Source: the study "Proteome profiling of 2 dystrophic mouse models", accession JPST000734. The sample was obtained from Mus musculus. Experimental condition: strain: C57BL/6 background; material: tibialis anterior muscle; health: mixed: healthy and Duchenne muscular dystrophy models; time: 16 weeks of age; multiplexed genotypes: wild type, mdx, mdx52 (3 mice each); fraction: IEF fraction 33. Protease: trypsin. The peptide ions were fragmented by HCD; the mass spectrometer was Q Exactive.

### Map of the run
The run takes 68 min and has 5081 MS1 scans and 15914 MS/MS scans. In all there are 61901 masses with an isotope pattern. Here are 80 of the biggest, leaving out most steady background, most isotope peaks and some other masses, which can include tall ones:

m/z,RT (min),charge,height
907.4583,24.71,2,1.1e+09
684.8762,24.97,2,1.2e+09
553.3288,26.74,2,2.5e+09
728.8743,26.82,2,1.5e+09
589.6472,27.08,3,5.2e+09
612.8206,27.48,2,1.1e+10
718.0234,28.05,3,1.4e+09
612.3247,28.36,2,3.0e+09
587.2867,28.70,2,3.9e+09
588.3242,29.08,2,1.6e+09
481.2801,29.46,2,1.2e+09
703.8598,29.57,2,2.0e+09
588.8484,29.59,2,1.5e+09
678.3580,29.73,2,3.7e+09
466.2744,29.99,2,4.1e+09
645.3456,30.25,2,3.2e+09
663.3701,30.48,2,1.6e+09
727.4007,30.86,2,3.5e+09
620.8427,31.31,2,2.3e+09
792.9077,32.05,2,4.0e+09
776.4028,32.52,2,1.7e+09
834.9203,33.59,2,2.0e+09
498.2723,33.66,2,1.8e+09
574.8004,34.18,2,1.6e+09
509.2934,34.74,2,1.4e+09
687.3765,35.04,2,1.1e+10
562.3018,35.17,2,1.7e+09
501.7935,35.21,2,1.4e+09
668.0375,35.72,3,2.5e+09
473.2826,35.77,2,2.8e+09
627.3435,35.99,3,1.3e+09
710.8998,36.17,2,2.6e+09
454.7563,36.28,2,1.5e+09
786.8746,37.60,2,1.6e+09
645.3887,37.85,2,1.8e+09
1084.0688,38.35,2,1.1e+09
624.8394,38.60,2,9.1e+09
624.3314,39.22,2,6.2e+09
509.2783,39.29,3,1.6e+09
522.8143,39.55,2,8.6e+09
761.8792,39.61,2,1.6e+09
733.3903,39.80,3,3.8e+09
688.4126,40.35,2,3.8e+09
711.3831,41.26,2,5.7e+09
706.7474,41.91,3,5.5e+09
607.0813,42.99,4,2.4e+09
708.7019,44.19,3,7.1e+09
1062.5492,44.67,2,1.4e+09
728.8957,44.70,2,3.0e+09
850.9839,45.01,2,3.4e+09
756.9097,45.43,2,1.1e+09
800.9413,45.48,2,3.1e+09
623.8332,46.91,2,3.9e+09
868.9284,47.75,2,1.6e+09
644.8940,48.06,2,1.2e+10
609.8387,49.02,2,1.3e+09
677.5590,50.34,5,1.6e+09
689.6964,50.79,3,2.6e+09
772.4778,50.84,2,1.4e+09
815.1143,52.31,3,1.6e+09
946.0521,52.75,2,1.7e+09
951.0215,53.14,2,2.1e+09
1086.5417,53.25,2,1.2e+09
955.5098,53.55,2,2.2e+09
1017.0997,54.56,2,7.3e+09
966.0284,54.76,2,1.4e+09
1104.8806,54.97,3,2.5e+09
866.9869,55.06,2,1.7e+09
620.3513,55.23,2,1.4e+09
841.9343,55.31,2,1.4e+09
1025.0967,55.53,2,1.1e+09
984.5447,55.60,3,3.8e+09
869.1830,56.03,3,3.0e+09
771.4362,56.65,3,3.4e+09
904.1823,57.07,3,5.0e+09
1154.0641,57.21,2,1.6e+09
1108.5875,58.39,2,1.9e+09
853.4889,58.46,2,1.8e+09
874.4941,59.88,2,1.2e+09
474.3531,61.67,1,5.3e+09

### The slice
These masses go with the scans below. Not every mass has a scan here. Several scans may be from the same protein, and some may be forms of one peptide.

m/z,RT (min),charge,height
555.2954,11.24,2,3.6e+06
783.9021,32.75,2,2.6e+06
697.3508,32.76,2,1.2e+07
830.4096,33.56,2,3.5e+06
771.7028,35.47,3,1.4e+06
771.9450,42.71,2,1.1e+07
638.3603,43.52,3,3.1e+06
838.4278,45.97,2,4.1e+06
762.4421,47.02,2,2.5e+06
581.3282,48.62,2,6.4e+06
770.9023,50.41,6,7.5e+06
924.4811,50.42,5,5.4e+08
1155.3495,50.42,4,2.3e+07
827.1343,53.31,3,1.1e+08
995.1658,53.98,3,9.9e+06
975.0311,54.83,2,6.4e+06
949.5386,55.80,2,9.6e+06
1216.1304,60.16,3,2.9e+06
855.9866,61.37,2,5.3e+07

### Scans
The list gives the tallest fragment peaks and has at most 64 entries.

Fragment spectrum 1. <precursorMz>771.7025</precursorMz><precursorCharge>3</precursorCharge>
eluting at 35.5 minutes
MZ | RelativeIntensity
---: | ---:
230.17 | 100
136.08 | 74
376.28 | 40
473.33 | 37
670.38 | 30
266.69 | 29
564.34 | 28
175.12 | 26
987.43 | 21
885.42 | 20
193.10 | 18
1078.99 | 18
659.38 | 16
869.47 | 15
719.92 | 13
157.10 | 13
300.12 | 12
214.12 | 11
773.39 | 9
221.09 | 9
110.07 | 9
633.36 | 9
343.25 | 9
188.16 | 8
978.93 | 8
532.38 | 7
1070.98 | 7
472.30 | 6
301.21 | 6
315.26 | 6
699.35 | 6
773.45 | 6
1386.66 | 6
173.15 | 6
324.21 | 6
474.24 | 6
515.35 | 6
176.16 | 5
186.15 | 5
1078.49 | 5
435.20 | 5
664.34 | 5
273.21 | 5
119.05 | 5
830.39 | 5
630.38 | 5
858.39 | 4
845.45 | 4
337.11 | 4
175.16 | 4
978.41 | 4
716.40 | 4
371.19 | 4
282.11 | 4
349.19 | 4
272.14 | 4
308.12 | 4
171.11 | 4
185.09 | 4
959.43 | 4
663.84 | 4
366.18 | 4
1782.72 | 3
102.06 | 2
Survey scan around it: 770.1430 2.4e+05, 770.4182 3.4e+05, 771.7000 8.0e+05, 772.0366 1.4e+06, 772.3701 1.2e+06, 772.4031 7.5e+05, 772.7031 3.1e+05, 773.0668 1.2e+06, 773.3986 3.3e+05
Ion assignments: 230.17 [whole tag] | 136.08 [imm. Y] | 376.28 [y1] | 266.69 [y2 2+] | 987.43 [b6] | 343.25 [b1] | 532.38 [y2] | 472.30 [b2] | 315.26 [a1] | 324.21 [y3 2+] | 515.35 [y2-NH3] | 664.34 [y9 2+ iso1] | 830.39 [a5] | 630.38 [y3-NH3] | 858.39 [b5] | 959.43 [a6] | 663.84 [y9 2+] | 102.06 [imm. E]
Ranking:
* [+229.1629]-LED[-18.0106]EC[+57.0215]EYAC[+57.0215]GVEDRK[+229.1629] - 75%
* [+229.1629]-LEDE[-18.0106]C[+57.0215]EYAC[+57.0215]GVEDRK[+229.1629] - 10%
The doubt is over which residue is modified.

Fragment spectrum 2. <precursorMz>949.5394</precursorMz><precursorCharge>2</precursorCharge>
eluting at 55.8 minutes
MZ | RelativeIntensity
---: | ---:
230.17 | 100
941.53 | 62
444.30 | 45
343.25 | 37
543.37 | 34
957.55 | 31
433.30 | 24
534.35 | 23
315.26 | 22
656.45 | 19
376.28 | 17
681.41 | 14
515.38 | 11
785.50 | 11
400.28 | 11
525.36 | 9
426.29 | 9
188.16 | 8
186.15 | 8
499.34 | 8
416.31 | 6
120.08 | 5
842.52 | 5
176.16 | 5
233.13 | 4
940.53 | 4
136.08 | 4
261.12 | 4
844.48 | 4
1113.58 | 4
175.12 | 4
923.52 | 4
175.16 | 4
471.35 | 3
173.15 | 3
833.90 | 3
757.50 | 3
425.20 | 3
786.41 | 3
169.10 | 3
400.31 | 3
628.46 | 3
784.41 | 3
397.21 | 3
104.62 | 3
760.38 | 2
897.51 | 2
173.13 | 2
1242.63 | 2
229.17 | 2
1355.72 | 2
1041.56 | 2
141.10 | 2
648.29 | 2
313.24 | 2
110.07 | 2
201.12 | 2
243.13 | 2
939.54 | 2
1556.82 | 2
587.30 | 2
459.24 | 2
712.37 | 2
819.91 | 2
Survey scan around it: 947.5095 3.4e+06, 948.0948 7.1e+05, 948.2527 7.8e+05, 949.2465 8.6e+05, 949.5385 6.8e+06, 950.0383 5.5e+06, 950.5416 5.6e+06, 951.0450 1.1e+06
Ion assignments: 230.17 [whole tag] | 941.53 [y6] | 444.30 [b2] | 343.25 [b1] | 543.37 [b3] | 957.55 [b7] | 433.30 [y2] | 534.35 [y3] | 315.26 [a1] | 656.45 [b4] | 376.28 [y1] | 681.41 [y4] | 515.38 [a3] | 785.50 [b5] | 525.36 [b3-H2O] | 426.29 [b2-H2O] | 416.31 [a2] | 120.08 [imm. F] | 842.52 [b6] | 233.13 [PY-CO internal] | 940.53 [p-H2O 2+] | 136.08 [imm. Y] | 261.12 [PY internal] | 844.48 [y5] | 1113.58 [y8] | 923.52 [y6-H2O] | 757.50 [a5] | 628.46 [a4] | 173.13 [TV-CO internal] | 1242.63 [y9] | 201.12 [TV internal] | 243.13 [LE internal] | 939.54 [b7-H2O]
Ranking:
* [+229.1629]-LTVLEGDPYFTGK[+229.1629] - 99%

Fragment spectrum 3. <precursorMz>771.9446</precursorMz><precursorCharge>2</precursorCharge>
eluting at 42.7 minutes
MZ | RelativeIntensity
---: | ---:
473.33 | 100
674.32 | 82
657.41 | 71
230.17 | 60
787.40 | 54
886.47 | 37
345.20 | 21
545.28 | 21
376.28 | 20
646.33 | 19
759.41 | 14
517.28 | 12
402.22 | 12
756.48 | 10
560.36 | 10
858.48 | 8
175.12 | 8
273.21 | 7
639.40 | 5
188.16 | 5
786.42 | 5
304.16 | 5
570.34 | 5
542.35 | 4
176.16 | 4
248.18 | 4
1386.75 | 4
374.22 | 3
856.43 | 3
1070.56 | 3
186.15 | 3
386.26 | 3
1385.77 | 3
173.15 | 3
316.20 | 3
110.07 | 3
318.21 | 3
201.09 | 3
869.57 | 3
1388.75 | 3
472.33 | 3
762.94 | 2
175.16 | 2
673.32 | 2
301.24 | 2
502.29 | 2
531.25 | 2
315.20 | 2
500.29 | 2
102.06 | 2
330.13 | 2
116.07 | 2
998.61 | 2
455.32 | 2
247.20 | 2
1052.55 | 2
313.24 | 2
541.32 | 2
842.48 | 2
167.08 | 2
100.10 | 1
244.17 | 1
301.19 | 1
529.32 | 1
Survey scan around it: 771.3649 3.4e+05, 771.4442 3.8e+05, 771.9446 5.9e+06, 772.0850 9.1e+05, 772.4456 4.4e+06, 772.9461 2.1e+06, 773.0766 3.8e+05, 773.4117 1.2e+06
Ion assignments: 473.33 [y2] | 674.32 [b4] | 657.41 [y4] | 230.17 [whole tag] | 787.40 [b5] | 886.47 [b6] | 345.20 [b1] | 545.28 [b3] | 376.28 [y1] | 646.33 [a4] | 759.41 [a5] | 517.28 [a3] | 402.22 [b2] | 756.48 [y5] | 560.36 [y3] | 858.48 [a6] | 639.40 [y4-H2O] | 542.35 [y3-H2O] | 374.22 [a2] | 1070.56 [b8] | 201.09 [GE[+14.0157] internal] | 869.57 [y6] | 762.94 [p-H2O 2+] | 102.06 [imm. E] | 330.13 [GE[+14.0157]E internal] | 998.61 [y7] | 455.32 [y2-H2O] | 1052.55 [b8-H2O]
Ranking:
* [+229.1629]-DGE[+14.0157]EIVPSPK[+229.1629] - 90%

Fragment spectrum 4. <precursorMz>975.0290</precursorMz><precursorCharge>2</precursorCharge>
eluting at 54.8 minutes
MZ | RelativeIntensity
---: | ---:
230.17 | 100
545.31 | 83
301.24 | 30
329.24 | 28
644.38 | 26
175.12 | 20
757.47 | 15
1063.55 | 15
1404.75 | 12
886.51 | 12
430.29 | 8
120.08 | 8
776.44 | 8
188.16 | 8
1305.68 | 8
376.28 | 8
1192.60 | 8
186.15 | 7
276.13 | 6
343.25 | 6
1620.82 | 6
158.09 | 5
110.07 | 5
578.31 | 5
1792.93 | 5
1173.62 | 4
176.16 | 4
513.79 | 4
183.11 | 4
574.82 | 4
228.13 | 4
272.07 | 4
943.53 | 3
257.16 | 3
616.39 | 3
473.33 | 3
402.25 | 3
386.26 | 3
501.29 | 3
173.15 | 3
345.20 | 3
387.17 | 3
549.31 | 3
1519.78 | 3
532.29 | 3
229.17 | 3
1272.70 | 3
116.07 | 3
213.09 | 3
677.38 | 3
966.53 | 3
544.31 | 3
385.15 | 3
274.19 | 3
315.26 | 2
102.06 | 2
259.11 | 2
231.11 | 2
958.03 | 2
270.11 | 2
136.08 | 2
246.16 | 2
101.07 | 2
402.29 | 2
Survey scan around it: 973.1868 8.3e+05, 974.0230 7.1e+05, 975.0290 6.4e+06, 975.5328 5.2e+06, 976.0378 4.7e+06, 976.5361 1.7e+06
Ion assignments: 230.17 [whole tag] | 545.31 [b3] | 301.24 [a1] | 329.24 [b1] | 644.38 [b4] | 175.12 [y1] | 757.47 [b5] | 1063.55 [y9] | 1404.75 [y12] | 886.51 [b6] | 430.29 [b2] | 120.08 [imm. F] | 776.44 [y6] | 1305.68 [y11] | 1192.60 [y10] | 276.13 [QF internal] | 1620.82 [y14] | 158.09 [y1-NH3] | 1173.62 [b9] | 228.13 [VQ internal] | 943.53 [b7] | 257.16 [y2-NH3] | 616.39 [a4] | 402.25 [y3] | 549.31 [y4] | 1519.78 [y13] | 1272.70 [b10] | 677.38 [y5] | 966.53 [p-NH3 2+] | 274.19 [y2] | 102.06 [imm. E] | 101.07 [imm. Q] | 402.29 [a2]
Ranking:
* [+229.1629]-VTDVIEGTEVQFQVR - 99%

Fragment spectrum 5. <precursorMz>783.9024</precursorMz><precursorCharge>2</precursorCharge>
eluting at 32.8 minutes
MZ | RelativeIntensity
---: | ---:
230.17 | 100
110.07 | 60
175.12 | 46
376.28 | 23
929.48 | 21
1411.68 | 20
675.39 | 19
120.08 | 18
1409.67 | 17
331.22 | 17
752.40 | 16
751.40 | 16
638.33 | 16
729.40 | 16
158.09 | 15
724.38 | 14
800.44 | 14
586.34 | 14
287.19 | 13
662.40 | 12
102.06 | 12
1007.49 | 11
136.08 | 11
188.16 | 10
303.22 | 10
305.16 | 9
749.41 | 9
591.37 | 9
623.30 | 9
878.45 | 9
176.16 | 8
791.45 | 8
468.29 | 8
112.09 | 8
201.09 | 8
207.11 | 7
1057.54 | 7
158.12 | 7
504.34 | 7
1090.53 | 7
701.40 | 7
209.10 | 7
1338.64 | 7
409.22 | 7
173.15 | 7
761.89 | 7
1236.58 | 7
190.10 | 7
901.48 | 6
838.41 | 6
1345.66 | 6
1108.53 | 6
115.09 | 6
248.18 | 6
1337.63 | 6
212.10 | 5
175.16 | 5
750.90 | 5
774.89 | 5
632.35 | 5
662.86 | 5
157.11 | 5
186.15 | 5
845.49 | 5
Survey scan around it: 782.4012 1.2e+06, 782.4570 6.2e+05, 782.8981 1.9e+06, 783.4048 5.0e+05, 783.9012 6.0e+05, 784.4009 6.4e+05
Ion assignments: 230.17 [whole tag] | 175.12 [y1] | 929.48 [b7] | 120.08 [imm. F] | 331.22 [b1] | 638.33 [y5] | 729.40 [b5] | 158.09 [y1-NH3] | 800.44 [b6] | 102.06 [imm. E] | 303.22 [a1] | 305.16 [y2-NH3] | 112.09 [imm. R-NH3] | 1057.54 [b8] | 701.40 [a5] | 409.22 [y3] | 1236.58 [y11] | 901.48 [a7] | 838.41 [y7] | 774.89 [p-H2O 2+] | 157.11 [y1-H2O]
Ranking:
* [+229.1629]-TVD[-18.0106]TTAEQTSFR - 70%
* [+229.1629]-TVDT[-18.0106]TAEQTSFR - 10%
* [+229.1629]-TVDTT[-18.0106]AEQTSFR - 10%
The doubt is over which residue is modified.

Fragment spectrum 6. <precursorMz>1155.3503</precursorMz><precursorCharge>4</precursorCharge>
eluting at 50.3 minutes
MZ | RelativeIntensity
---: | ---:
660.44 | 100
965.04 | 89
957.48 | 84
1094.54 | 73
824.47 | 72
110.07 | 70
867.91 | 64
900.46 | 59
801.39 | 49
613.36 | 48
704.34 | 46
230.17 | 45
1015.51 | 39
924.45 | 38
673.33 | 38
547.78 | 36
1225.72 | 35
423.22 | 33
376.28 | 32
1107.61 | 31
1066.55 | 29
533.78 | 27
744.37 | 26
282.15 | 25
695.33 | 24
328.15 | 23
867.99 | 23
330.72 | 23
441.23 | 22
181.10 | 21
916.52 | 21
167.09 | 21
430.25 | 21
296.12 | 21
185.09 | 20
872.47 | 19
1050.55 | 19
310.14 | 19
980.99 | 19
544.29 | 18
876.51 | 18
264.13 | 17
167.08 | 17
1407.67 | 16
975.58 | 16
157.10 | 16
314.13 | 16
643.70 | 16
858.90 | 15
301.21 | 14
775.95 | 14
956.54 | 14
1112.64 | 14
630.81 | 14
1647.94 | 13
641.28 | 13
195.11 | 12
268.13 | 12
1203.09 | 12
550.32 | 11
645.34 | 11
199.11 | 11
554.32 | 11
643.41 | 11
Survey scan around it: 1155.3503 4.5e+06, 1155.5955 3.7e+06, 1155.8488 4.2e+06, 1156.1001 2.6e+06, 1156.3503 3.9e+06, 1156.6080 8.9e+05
Ion assignments: 660.44 [y4] | 965.04 [y16 2+] | 957.48 [b8] | 1094.54 [b9] | 824.47 [y13 2+] | 110.07 [imm. H] | 867.91 [b15 2+] | 900.46 [b7] | 801.39 [b6] | 613.36 [y9 2+] | 704.34 [b12 2+] | 230.17 [whole tag] | 1015.51 [b18-H2O 2+] | 924.45 [b16 2+] | 673.33 [b4] | 547.78 [b9 2+] | 1225.72 [y9] | 423.22 [PPLD internal] | 376.28 [y1] | 1107.61 [y19 2+] | 1066.55 [a9] | 744.37 [b5] | 282.15 [SPP internal] | 695.33 [b12-H2O 2+] | 328.15 [EPT internal] | 867.99 [y14 2+] | 330.72 [y4 2+] | 441.23 [PTEI internal] | 181.10 [PT-H2O internal] | 916.52 [y15 2+] | 430.25 [b2] | 296.12 [PSE-H2O internal] | 185.09 [PS internal] | 872.47 [a7] | 310.14 [EPT-H2O internal] | 980.99 [b17 2+] | 544.29 [b3] | 876.51 [y6] | 264.13 [SPP-H2O internal] | 167.08 [PS-H2O internal] | 1407.67 [b12] | 975.58 [y7] | 157.10 [GV internal] | 314.13 [PSE internal] | 643.70 [y16 3+] | 858.90 [b15-H2O 2+] | 301.21 [b1] | 775.95 [y12 2+] | 1112.64 [y8] | 630.81 [b11-H2O 2+] | 1647.94 [y13] | 641.28 [PSEPTE internal] | 195.11 [PP internal] | 1203.09 [b21 2+] | 645.34 [a4] | 199.11 [PT internal] | 554.32 [PTEIL internal] | 643.41 [y4-NH3]
Ranking:
* [+229.1629]-AENEAGVGHPSEPTEILSIEDPTSPPSPPLDLHVTDAGRK[+229.1629] - 99%

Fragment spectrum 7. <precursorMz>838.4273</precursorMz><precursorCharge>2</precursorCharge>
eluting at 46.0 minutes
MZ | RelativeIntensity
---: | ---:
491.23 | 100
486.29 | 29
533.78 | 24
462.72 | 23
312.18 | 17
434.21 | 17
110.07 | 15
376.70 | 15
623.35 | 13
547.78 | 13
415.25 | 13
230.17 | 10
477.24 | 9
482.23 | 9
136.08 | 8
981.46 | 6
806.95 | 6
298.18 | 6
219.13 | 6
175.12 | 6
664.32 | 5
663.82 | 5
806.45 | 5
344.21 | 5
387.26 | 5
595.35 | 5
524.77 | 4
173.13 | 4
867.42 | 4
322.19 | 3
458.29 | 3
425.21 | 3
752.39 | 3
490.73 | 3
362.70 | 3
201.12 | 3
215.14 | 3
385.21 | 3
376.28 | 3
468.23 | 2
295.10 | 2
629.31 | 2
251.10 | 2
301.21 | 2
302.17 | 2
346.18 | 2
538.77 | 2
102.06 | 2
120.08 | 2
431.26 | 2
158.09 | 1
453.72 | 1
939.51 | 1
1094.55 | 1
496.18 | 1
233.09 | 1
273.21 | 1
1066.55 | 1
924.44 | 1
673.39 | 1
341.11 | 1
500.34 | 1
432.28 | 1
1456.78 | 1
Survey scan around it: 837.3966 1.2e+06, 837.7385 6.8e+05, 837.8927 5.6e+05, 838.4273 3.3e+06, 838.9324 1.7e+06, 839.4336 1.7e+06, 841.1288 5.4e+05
Ion assignments: 491.23 [b8 2+] | 486.29 [b3] | 462.72 [b7 2+] | 110.07 [imm. H] | 623.35 [b4] | 547.78 [b9 2+] | 415.25 [b2] | 230.17 [whole tag] | 482.23 [b8-H2O 2+] | 136.08 [imm. Y] | 981.46 [b8] | 219.13 [y2] | 664.32 [b11-H2O 2+ iso1] | 663.82 [b11-H2O 2+] | 344.21 [b1] | 387.26 [a2] | 595.35 [a4] | 867.42 [b6] | 458.29 [a3] | 752.39 [b5] | 201.12 [y2-H2O] | 215.14 [LT internal] | 629.31 [b10 2+] | 251.10 [YS internal] | 302.17 [SLT internal] | 538.77 [b9-H2O 2+] | 102.06 [imm. E] | 453.72 [b7-H2O 2+] | 1094.55 [b9] | 233.09 [YS-H2O internal] | 1066.55 [a9] | 924.44 [b7]
Ranking:
* [+229.1629]-NAAHEDGGIYSLTV - 99%

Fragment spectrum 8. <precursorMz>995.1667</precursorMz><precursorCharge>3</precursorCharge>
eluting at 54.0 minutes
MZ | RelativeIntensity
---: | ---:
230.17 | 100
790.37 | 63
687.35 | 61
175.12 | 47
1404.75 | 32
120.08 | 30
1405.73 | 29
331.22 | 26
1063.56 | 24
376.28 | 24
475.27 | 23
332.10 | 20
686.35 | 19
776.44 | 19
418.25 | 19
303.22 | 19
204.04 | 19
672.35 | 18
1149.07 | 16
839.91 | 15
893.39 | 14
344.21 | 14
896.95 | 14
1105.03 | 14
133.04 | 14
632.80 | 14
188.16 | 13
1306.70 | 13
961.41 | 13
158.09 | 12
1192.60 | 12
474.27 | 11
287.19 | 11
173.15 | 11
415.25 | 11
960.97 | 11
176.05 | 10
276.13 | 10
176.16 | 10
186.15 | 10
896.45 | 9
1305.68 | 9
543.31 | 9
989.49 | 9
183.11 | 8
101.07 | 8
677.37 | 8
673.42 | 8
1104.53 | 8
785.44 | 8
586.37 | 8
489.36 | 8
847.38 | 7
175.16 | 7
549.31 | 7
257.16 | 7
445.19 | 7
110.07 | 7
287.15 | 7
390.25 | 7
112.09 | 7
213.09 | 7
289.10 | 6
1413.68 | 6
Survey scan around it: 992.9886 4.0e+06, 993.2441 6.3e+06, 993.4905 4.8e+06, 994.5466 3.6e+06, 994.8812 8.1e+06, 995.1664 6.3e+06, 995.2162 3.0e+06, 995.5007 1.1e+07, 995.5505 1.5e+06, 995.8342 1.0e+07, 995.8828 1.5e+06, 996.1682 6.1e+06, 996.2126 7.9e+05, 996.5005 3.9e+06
Relative to scan 4, the neutral mass is about 1034.43 Da heavier. Shared peaks include that scan's y1, y4, y5, y6, y9, y10, y11 and y12.
Ion assignments: 230.17 [whole tag] | 790.37 [b12 2+] | 687.35 [b5] | 175.12 [y1] | 1404.75 [y12] | 120.08 [imm. F] | 331.22 [b1] | 1063.56 [y9] | 475.27 [b3] | 776.44 [y6] | 418.25 [b2] | 303.22 [a1] | 1149.07 [y19 2+] | 839.91 [b13 2+] | 896.95 [b14 2+ iso1] | 1105.03 [b18 2+ iso1] | 133.04 [imm. C(cam)] | 632.80 [b9 2+] | 1306.70 [y11 iso1] | 158.09 [y1-NH3] | 1192.60 [y10] | 960.97 [b15 2+] | 276.13 [QF internal] | 896.45 [b14 2+] | 1305.68 [y11] | 989.49 [b16 2+] | 101.07 [imm. Q] | 677.37 [y5] | 1104.53 [b18 2+] | 847.38 [b6] | 549.31 [y4] | 257.16 [y2-NH3] | 390.25 [a2] | 112.09 [imm. R-NH3] | 213.09 [PD internal]
Ranking:
* [+229.1629]-TSGPDC[+57.0215]NFRVTDVIEGTEVQFQVR - 99%

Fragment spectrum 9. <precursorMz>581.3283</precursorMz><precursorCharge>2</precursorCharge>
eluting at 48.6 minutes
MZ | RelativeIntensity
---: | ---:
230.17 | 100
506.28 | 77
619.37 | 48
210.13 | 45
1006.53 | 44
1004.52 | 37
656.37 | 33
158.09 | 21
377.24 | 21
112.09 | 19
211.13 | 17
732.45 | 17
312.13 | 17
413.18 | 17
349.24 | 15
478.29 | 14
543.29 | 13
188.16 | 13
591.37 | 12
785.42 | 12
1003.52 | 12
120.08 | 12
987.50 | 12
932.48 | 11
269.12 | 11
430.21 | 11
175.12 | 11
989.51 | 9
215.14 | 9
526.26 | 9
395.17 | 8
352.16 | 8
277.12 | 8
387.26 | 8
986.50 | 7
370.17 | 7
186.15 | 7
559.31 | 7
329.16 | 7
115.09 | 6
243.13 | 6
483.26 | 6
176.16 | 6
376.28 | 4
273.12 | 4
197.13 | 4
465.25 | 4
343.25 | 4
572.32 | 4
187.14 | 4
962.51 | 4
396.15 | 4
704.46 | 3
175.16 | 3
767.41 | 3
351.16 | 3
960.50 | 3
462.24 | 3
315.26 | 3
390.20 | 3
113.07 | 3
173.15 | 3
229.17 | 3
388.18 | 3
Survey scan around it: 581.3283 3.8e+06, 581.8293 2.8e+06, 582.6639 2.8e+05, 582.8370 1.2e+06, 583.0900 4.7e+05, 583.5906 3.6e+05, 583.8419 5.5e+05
Ion assignments: 230.17 [whole tag] | 506.28 [b2] | 619.37 [b3] | 656.37 [y6] | 158.09 [y1-NH3] | 377.24 [b1] | 112.09 [imm. R-NH3] | 732.45 [b4] | 312.13 [y3-NH3] | 413.18 [y4-NH3] | 349.24 [a1] | 478.29 [a2] | 543.29 [y5] | 591.37 [a3] | 785.42 [y7] | 120.08 [imm. F] | 430.21 [y4] | 175.12 [y1] | 215.14 [LT internal] | 526.26 [y5-NH3] | 329.16 [y3] | 243.13 [EI internal] | 197.13 [LT-H2O internal] | 572.32 [p-H2O 2+] | 187.14 [LT-CO internal] | 704.46 [a4] | 767.41 [y7-H2O]
Ranking:
* [+229.1629]-FEILTD[-18.0106]GR - 85%

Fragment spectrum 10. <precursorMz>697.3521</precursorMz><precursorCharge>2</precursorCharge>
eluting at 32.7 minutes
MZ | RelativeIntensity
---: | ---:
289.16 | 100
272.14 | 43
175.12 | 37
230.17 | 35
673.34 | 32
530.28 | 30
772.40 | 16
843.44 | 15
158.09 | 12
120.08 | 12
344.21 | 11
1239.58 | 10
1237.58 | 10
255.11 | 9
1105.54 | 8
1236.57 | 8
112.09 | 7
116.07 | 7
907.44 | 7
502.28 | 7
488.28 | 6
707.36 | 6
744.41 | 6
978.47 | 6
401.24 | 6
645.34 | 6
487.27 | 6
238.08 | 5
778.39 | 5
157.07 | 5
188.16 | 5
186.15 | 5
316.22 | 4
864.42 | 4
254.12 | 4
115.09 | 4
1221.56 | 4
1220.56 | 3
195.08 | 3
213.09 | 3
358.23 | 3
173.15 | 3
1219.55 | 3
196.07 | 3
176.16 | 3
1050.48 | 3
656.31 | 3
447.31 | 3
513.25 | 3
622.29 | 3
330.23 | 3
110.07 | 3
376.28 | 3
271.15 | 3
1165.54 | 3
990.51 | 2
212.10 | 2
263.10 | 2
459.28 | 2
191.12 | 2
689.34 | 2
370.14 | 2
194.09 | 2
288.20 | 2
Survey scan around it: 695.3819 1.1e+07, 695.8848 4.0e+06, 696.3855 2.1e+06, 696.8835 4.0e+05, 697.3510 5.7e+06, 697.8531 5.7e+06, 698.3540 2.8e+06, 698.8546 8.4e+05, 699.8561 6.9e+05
Ion assignments: 289.16 [y2] | 272.14 [y2-NH3] | 175.12 [y1] | 230.17 [whole tag] | 673.34 [b4] | 530.28 [b3] | 772.40 [b5] | 843.44 [b6] | 158.09 [y1-NH3] | 120.08 [imm. F] | 344.21 [b1] | 1105.54 [b8] | 112.09 [imm. R-NH3] | 502.28 [a3] | 744.41 [a5] | 401.24 [b2] | 645.34 [a4] | 316.22 [a1] | 864.42 [y7] | 1050.48 [y9] | 656.31 [b4-NH3] | 513.25 [b3-NH3] | 622.29 [y5] | 271.15 [y2-H2O] | 990.51 [b7] | 263.10 [FD internal]
Ranking:
* [+229.1629]-NGEE[+14.0157]VAFDNR - 90%

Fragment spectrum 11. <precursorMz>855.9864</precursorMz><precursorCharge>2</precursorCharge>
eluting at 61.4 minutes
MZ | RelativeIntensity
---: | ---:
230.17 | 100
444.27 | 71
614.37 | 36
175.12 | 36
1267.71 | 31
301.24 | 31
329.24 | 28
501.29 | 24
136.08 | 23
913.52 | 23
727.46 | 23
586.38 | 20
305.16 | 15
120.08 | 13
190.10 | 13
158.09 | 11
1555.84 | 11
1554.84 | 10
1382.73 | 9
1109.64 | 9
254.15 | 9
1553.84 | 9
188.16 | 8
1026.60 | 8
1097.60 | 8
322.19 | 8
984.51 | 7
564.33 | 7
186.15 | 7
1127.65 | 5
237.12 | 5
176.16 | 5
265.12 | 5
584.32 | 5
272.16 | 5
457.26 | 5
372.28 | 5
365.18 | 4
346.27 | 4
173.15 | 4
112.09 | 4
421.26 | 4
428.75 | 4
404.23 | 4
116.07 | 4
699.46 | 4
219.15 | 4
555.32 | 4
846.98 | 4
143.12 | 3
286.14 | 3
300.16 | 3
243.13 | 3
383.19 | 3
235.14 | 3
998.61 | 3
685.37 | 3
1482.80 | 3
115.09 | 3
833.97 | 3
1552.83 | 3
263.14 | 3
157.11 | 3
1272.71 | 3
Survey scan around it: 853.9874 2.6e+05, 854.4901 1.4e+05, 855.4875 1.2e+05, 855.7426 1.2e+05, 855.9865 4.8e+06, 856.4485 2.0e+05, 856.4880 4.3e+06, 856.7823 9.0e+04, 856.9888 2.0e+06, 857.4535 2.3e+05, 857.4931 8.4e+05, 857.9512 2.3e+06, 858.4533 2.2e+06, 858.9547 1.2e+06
Ion assignments: 230.17 [whole tag] | 444.27 [b2] | 614.37 [b4] | 175.12 [y1] | 1267.71 [y11] | 301.24 [a1] | 329.24 [b1] | 501.29 [b3] | 136.08 [imm. Y] | 913.52 [b7] | 727.46 [b5] | 586.38 [a4] | 305.16 [y2-NH3] | 120.08 [imm. F] | 158.09 [y1-NH3] | 1382.73 [y12] | 1109.64 [b9-H2O] | 254.15 [GLT-H2O internal] | 1026.60 [b8] | 1097.60 [y9] | 322.19 [y2] | 984.51 [y8] | 1127.65 [b9] | 237.12 [TY-CO internal] | 265.12 [TY internal] | 584.32 [y4] | 272.16 [GLT internal] | 112.09 [imm. R-NH3] | 421.26 [y3] | 404.23 [y3-NH3] | 699.46 [a5] | 846.98 [p-H2O 2+] | 286.14 [DGL internal] | 300.16 [LEG internal] | 243.13 [LE internal] | 235.14 [YV-CO internal] | 998.61 [a8] | 685.37 [y5] | 263.14 [YV internal] | 157.11 [y1-H2O] | 1272.71 [b10-H2O]
Ranking:
* [+229.1629]-VDGLLEGLTYVFR - 99%

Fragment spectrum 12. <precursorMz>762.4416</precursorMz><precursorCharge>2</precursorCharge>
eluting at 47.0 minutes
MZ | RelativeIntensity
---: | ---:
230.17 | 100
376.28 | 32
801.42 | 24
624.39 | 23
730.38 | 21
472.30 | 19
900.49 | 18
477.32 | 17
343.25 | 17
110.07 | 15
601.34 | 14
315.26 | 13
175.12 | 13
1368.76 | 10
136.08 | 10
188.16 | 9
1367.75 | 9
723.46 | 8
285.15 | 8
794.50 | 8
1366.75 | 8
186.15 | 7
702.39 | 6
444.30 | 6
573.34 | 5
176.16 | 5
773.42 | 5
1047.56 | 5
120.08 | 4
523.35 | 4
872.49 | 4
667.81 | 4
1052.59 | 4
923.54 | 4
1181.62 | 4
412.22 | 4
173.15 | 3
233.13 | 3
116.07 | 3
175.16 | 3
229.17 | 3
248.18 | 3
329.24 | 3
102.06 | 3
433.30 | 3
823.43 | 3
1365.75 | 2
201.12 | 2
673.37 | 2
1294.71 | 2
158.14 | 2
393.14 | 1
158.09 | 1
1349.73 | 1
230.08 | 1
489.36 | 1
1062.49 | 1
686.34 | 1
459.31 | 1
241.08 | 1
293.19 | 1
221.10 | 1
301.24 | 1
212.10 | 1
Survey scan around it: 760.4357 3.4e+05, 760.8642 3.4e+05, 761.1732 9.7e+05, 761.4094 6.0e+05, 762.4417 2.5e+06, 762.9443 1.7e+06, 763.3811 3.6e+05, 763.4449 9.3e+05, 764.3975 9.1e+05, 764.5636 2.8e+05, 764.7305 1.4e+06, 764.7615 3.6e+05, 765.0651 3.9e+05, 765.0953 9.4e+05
Ion assignments: 230.17 [whole tag] | 376.28 [y1] | 801.42 [b5] | 624.39 [y3] | 730.38 [b4] | 472.30 [b2] | 900.49 [b6] | 477.32 [y2] | 343.25 [b1] | 601.34 [b3] | 315.26 [a1] | 723.46 [y4] | 794.50 [y5] | 702.39 [a4] | 444.30 [a2] | 573.34 [a3] | 773.42 [a5] | 1047.56 [b7] | 120.08 [imm. F] | 872.49 [a6] | 1052.59 [y7] | 923.54 [y6] | 1181.62 [y8] | 102.06 [imm. E] | 459.31 [y2-H2O]
Ranking:
* [+229.1629]-LEEEAVFTK[+229.1629] - 99%

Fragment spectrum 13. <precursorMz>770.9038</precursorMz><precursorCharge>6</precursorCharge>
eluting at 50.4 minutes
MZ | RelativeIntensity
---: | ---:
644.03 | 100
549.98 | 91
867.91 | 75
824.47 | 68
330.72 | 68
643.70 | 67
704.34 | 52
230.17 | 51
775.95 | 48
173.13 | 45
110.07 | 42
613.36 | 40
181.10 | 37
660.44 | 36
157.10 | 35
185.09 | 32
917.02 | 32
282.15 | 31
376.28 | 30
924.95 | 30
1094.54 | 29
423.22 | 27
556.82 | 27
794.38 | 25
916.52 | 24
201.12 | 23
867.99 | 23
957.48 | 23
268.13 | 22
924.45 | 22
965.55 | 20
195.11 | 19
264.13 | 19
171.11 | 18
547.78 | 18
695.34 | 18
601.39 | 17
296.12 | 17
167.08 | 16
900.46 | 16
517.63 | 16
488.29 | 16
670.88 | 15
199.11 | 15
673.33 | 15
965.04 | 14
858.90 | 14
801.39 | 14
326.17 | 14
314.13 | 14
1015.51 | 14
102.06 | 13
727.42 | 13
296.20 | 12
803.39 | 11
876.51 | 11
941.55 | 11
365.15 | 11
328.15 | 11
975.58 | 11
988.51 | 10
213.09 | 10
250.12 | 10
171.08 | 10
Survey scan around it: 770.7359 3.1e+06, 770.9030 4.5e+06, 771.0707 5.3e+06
Ion assignments: 644.03 [y16 3+ iso1] | 549.98 [y13 3+] | 867.91 [b15 2+] | 824.47 [y13 2+] | 330.72 [y4 2+] | 643.70 [y16 3+] | 704.34 [b12 2+] | 230.17 [whole tag] | 775.95 [y12 2+] | 173.13 [LS-CO internal] | 110.07 [imm. H] | 613.36 [y9 2+] | 181.10 [PT-H2O internal] | 660.44 [y4] | 157.10 [GV internal] | 185.09 [PS internal] | 917.02 [y15 2+ iso1] | 282.15 [SPP internal] | 376.28 [y1] | 924.95 [b16 2+ iso1] | 1094.54 [b9] | 423.22 [PPLD internal] | 556.82 [y8 2+] | 794.38 [b14-H2O 2+] | 916.52 [y15 2+] | 201.12 [LS internal] | 867.99 [y14 2+] | 957.48 [b8] | 924.45 [b16 2+] | 965.55 [y16 2+ iso1] | 195.11 [PP internal] | 264.13 [SPP-H2O internal] | 171.11 [PT-CO internal] | 547.78 [b9 2+] | 695.34 [b12-H2O 2+] | 296.12 [PSE-H2O internal] | 167.08 [PS-H2O internal] | 900.46 [b7] | 517.63 [y12 3+] | 488.29 [y7 2+] | 670.88 [y10 2+] | 199.11 [PT internal] | 965.04 [y16 2+] | 858.90 [b15-H2O 2+] | 801.39 [b6] | 326.17 [PLD internal] | 314.13 [PSE internal] | 1015.51 [b18-H2O 2+] | 102.06 [imm. E] | 727.42 [y11 2+] | 803.39 [b14 2+] | 876.51 [y6] | 328.15 [EPT internal] | 975.58 [y7] | 213.09 [DP internal]
Ranking:
* [+229.1629]-AENEAGVGHPSEPTEILSIEDPTSPPSPPLDLHVTDAGRK[+229.1629] picked at isotope +2 - 99%

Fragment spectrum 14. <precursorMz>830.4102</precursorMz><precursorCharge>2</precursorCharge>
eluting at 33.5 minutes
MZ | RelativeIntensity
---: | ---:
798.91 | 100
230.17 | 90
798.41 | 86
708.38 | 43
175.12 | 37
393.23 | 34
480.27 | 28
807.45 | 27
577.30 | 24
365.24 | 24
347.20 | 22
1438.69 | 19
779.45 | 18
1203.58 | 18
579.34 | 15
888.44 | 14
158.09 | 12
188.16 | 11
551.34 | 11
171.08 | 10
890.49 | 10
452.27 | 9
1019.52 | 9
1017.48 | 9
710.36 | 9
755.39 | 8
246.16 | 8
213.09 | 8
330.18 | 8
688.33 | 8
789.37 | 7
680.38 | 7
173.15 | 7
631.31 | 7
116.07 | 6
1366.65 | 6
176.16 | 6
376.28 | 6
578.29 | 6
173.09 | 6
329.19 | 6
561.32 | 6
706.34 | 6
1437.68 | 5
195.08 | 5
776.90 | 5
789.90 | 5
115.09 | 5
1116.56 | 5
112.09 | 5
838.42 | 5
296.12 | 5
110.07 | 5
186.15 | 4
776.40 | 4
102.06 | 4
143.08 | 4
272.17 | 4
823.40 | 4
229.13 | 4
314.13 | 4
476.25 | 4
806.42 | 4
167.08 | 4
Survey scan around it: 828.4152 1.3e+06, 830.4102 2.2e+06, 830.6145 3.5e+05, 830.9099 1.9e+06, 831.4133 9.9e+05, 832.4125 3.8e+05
Ion assignments: 798.91 [p-CH4SO 2+ iso1] | 230.17 [whole tag] | 798.41 [p-CH4SO 2+] | 708.38 [b4] | 175.12 [y1] | 393.23 [b1] | 480.27 [b2] | 807.45 [b5] | 577.30 [y5] | 365.24 [a1] | 347.20 [y3] | 779.45 [a5] | 1203.58 [y11-CH4SO] | 579.34 [b3] | 888.44 [y8-CH4SO] | 158.09 [y1-NH3] | 551.34 [a3] | 890.49 [b6-CH4SO] | 452.27 [a2] | 1019.52 [b7-CH4SO] | 246.16 [y2] | 330.18 [y3-NH3] | 688.33 [y6-H2O] | 680.38 [a4] | 329.19 [y3-H2O] | 561.32 [b3-H2O] | 706.34 [y6] | 1116.56 [y10-CH4SO] | 112.09 [imm. R-NH3] | 102.06 [imm. E] | 229.13 [y2-NH3] | 476.25 [y4]
Ranking:
* [+229.1629]-YSVEVM[+15.9949]ETETAR - 99%

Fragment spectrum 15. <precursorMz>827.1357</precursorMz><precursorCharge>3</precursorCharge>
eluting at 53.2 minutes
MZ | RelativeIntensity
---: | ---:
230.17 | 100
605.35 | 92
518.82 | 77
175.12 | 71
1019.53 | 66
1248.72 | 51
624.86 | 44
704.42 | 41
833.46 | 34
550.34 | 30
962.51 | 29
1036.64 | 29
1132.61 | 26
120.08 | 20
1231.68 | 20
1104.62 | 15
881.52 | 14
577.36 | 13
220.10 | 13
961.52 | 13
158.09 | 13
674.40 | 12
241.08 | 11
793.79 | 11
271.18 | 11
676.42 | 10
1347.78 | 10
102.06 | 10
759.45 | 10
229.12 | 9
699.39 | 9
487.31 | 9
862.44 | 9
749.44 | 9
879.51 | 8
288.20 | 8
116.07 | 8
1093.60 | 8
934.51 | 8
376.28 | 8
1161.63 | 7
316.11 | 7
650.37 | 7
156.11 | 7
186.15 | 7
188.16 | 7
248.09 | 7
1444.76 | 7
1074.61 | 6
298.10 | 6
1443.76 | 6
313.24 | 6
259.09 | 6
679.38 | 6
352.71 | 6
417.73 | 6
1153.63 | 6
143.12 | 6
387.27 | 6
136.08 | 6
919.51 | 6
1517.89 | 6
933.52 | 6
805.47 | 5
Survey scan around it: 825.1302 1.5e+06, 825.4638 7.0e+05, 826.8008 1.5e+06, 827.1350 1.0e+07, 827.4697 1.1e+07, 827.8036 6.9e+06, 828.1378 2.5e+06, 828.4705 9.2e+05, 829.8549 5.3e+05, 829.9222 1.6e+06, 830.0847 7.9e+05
Ion assignments: 230.17 [whole tag] | 605.35 [b2] | 518.82 [y6 2+] | 175.12 [y1] | 1019.53 [b6] | 1248.72 [y8] | 624.86 [y8 2+] | 704.42 [b3] | 833.46 [b4] | 550.34 [y4] | 962.51 [b5] | 1036.64 [y6] | 1132.61 [b7] | 120.08 [imm. F] | 1231.68 [b8] | 1104.62 [a7] | 577.36 [a2] | 961.52 [PDK[+229.1629]EYV internal] | 158.09 [y1-NH3] | 674.40 [y9 2+] | 241.08 [EE-H2O internal] | 271.18 [y2-NH3] | 676.42 [a3] | 1347.78 [y9] | 102.06 [imm. E] | 759.45 [y11 2+] | 229.12 [VE internal] | 699.39 [PDK[+229.1629]E internal] | 487.31 [K[+229.1629]E internal] | 749.44 [K[+229.1629]EYV internal] | 288.20 [y2] | 934.51 [a5] | 316.11 [EEG internal] | 650.37 [K[+229.1629]EY internal] | 1444.76 [b10 iso1] | 298.10 [EEG-H2O internal] | 1443.76 [b10] | 259.09 [EE internal] | 679.38 [y5] | 352.71 [b3 2+] | 387.27 [y3] | 136.08 [imm. Y] | 1517.89 [y11] | 805.47 [a4]
Ranking:
* [+229.1629]-FK[+100.0160]VEEGIVPDK[+229.1629]EYVLR - 90%

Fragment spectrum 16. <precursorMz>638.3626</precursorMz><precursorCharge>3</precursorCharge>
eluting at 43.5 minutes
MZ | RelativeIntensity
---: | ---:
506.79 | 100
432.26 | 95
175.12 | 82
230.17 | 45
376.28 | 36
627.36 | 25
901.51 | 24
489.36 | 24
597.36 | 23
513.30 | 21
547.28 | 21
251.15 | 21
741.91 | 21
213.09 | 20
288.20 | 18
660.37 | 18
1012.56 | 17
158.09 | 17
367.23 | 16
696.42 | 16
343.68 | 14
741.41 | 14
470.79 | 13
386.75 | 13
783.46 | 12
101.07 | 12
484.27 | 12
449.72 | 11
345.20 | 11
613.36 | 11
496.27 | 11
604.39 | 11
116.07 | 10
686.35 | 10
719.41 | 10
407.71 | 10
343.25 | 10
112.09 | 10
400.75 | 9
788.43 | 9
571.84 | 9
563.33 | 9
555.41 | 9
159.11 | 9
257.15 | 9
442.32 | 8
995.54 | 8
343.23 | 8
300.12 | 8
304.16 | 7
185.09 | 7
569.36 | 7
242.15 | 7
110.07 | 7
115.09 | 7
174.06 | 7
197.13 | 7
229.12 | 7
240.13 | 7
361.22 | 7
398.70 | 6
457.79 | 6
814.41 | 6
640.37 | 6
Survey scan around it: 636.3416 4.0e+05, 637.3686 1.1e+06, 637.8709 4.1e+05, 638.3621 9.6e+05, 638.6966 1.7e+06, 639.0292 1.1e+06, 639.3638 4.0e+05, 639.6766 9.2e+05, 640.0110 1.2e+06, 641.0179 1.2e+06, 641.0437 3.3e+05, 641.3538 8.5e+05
Ion assignments: 506.79 [b7 2+] | 432.26 [y4] | 175.12 [y1] | 230.17 [whole tag] | 627.36 [b9 2+] | 901.51 [y8] | 597.36 [b3-NH3] | 547.28 [y5] | 251.15 [b2 2+] | 741.91 [b11 2+ iso1] | 213.09 [PD internal] | 660.37 [y6] | 1012.56 [b7] | 158.09 [y1-NH3] | 696.42 [b4-NH3] | 741.41 [b11 2+] | 783.46 [b5-NH3] | 101.07 [imm. Q] | 484.27 [b2-NH3] | 345.20 [b1] | 112.09 [imm. R-NH3] | 400.75 [b5 2+] | 788.43 [y7] | 563.33 [b8 2+] | 995.54 [b7-NH3] | 300.12 [SPD internal] | 185.09 [SP internal] | 242.15 [b2-H2O 2+] | 229.12 [DL internal] | 361.22 [y3]
Ranking:
* [+229.1629]-DRIVSPDLQLDASVR - 99%

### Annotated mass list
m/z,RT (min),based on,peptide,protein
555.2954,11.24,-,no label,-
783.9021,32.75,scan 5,[+229.1629]-TVD[-18.0106]TTAEQTSFR (site uncertain),Ttn
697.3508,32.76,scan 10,[+229.1629]-NGEE[+14.0157]VAFDNR,Ttn
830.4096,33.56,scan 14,[+229.1629]-YSVEVM[+15.9949]ETETAR,Ttn
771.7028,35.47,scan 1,[+229.1629]-LED[-18.0106]EC[+57.0215]EYAC[+57.0215]GVEDRK[+229.1629] (site uncertain),Ttn
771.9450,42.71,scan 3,[+229.1629]-DGE[+14.0157]EIVPSPK[+229.1629],Ttn
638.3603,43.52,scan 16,[+229.1629]-DRIVSPDLQLDASVR,Ttn
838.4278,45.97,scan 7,[+229.1629]-NAAHEDGGIYSLTV,Ttn
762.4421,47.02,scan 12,[+229.1629]-LEEEAVFTK[+229.1629],Ttn
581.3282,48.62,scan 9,[+229.1629]-FEILTD[-18.0106]GR,Ttn
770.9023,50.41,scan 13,[+229.1629]-AENEAGVGHPSEPTEILSIEDPTSPPSPPLDLHVTDAGRK[+229.1629] picked at isotope +2,Ttn
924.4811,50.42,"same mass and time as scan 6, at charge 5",[+229.1629]-AENEAGVGHPSEPTEILSIEDPTSPPSPPLDLHVTDAGRK[+229.1629],Ttn
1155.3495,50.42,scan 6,[+229.1629]-AENEAGVGHPSEPTEILSIEDPTSPPSPPLDLHVTDAGRK[+229.1629],Ttn
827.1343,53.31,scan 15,[+229.1629]-FK[+100.0160]VEEGIVPDK[+229.1629]EYVLR,Ttn
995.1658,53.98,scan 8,[+229.1629]-TSGPDC[+57.0215]NFRVTDVIEGTEVQFQVR,Ttn
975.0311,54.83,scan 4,[+229.1629]-VTDVIEGTEVQFQVR,Ttn
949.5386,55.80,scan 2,[+229.1629]-LTVLEGDPYFTGK[+229.1629],Ttn
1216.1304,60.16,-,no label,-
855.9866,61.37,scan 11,[+229.1629]-VDGLLEGLTYVFR,Ttn

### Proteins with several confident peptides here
- Scans 1, 2, 3, 4, 5, 6, 7, 8, 9, 10, 11, 12, 13, 14, 15 and 16: 15 peptides of Titin (Ttn, A2ASS6). These scans cover residues 13486-13495, 13800-13812, 13903-13914, 14248-14256, 14297-14304, 14558-14567, 14675-14689, 14833-14844, 16025-16088, 16133-16148, 16752-16764, 18306-18320 and 19067-19080 of its 35213 residues.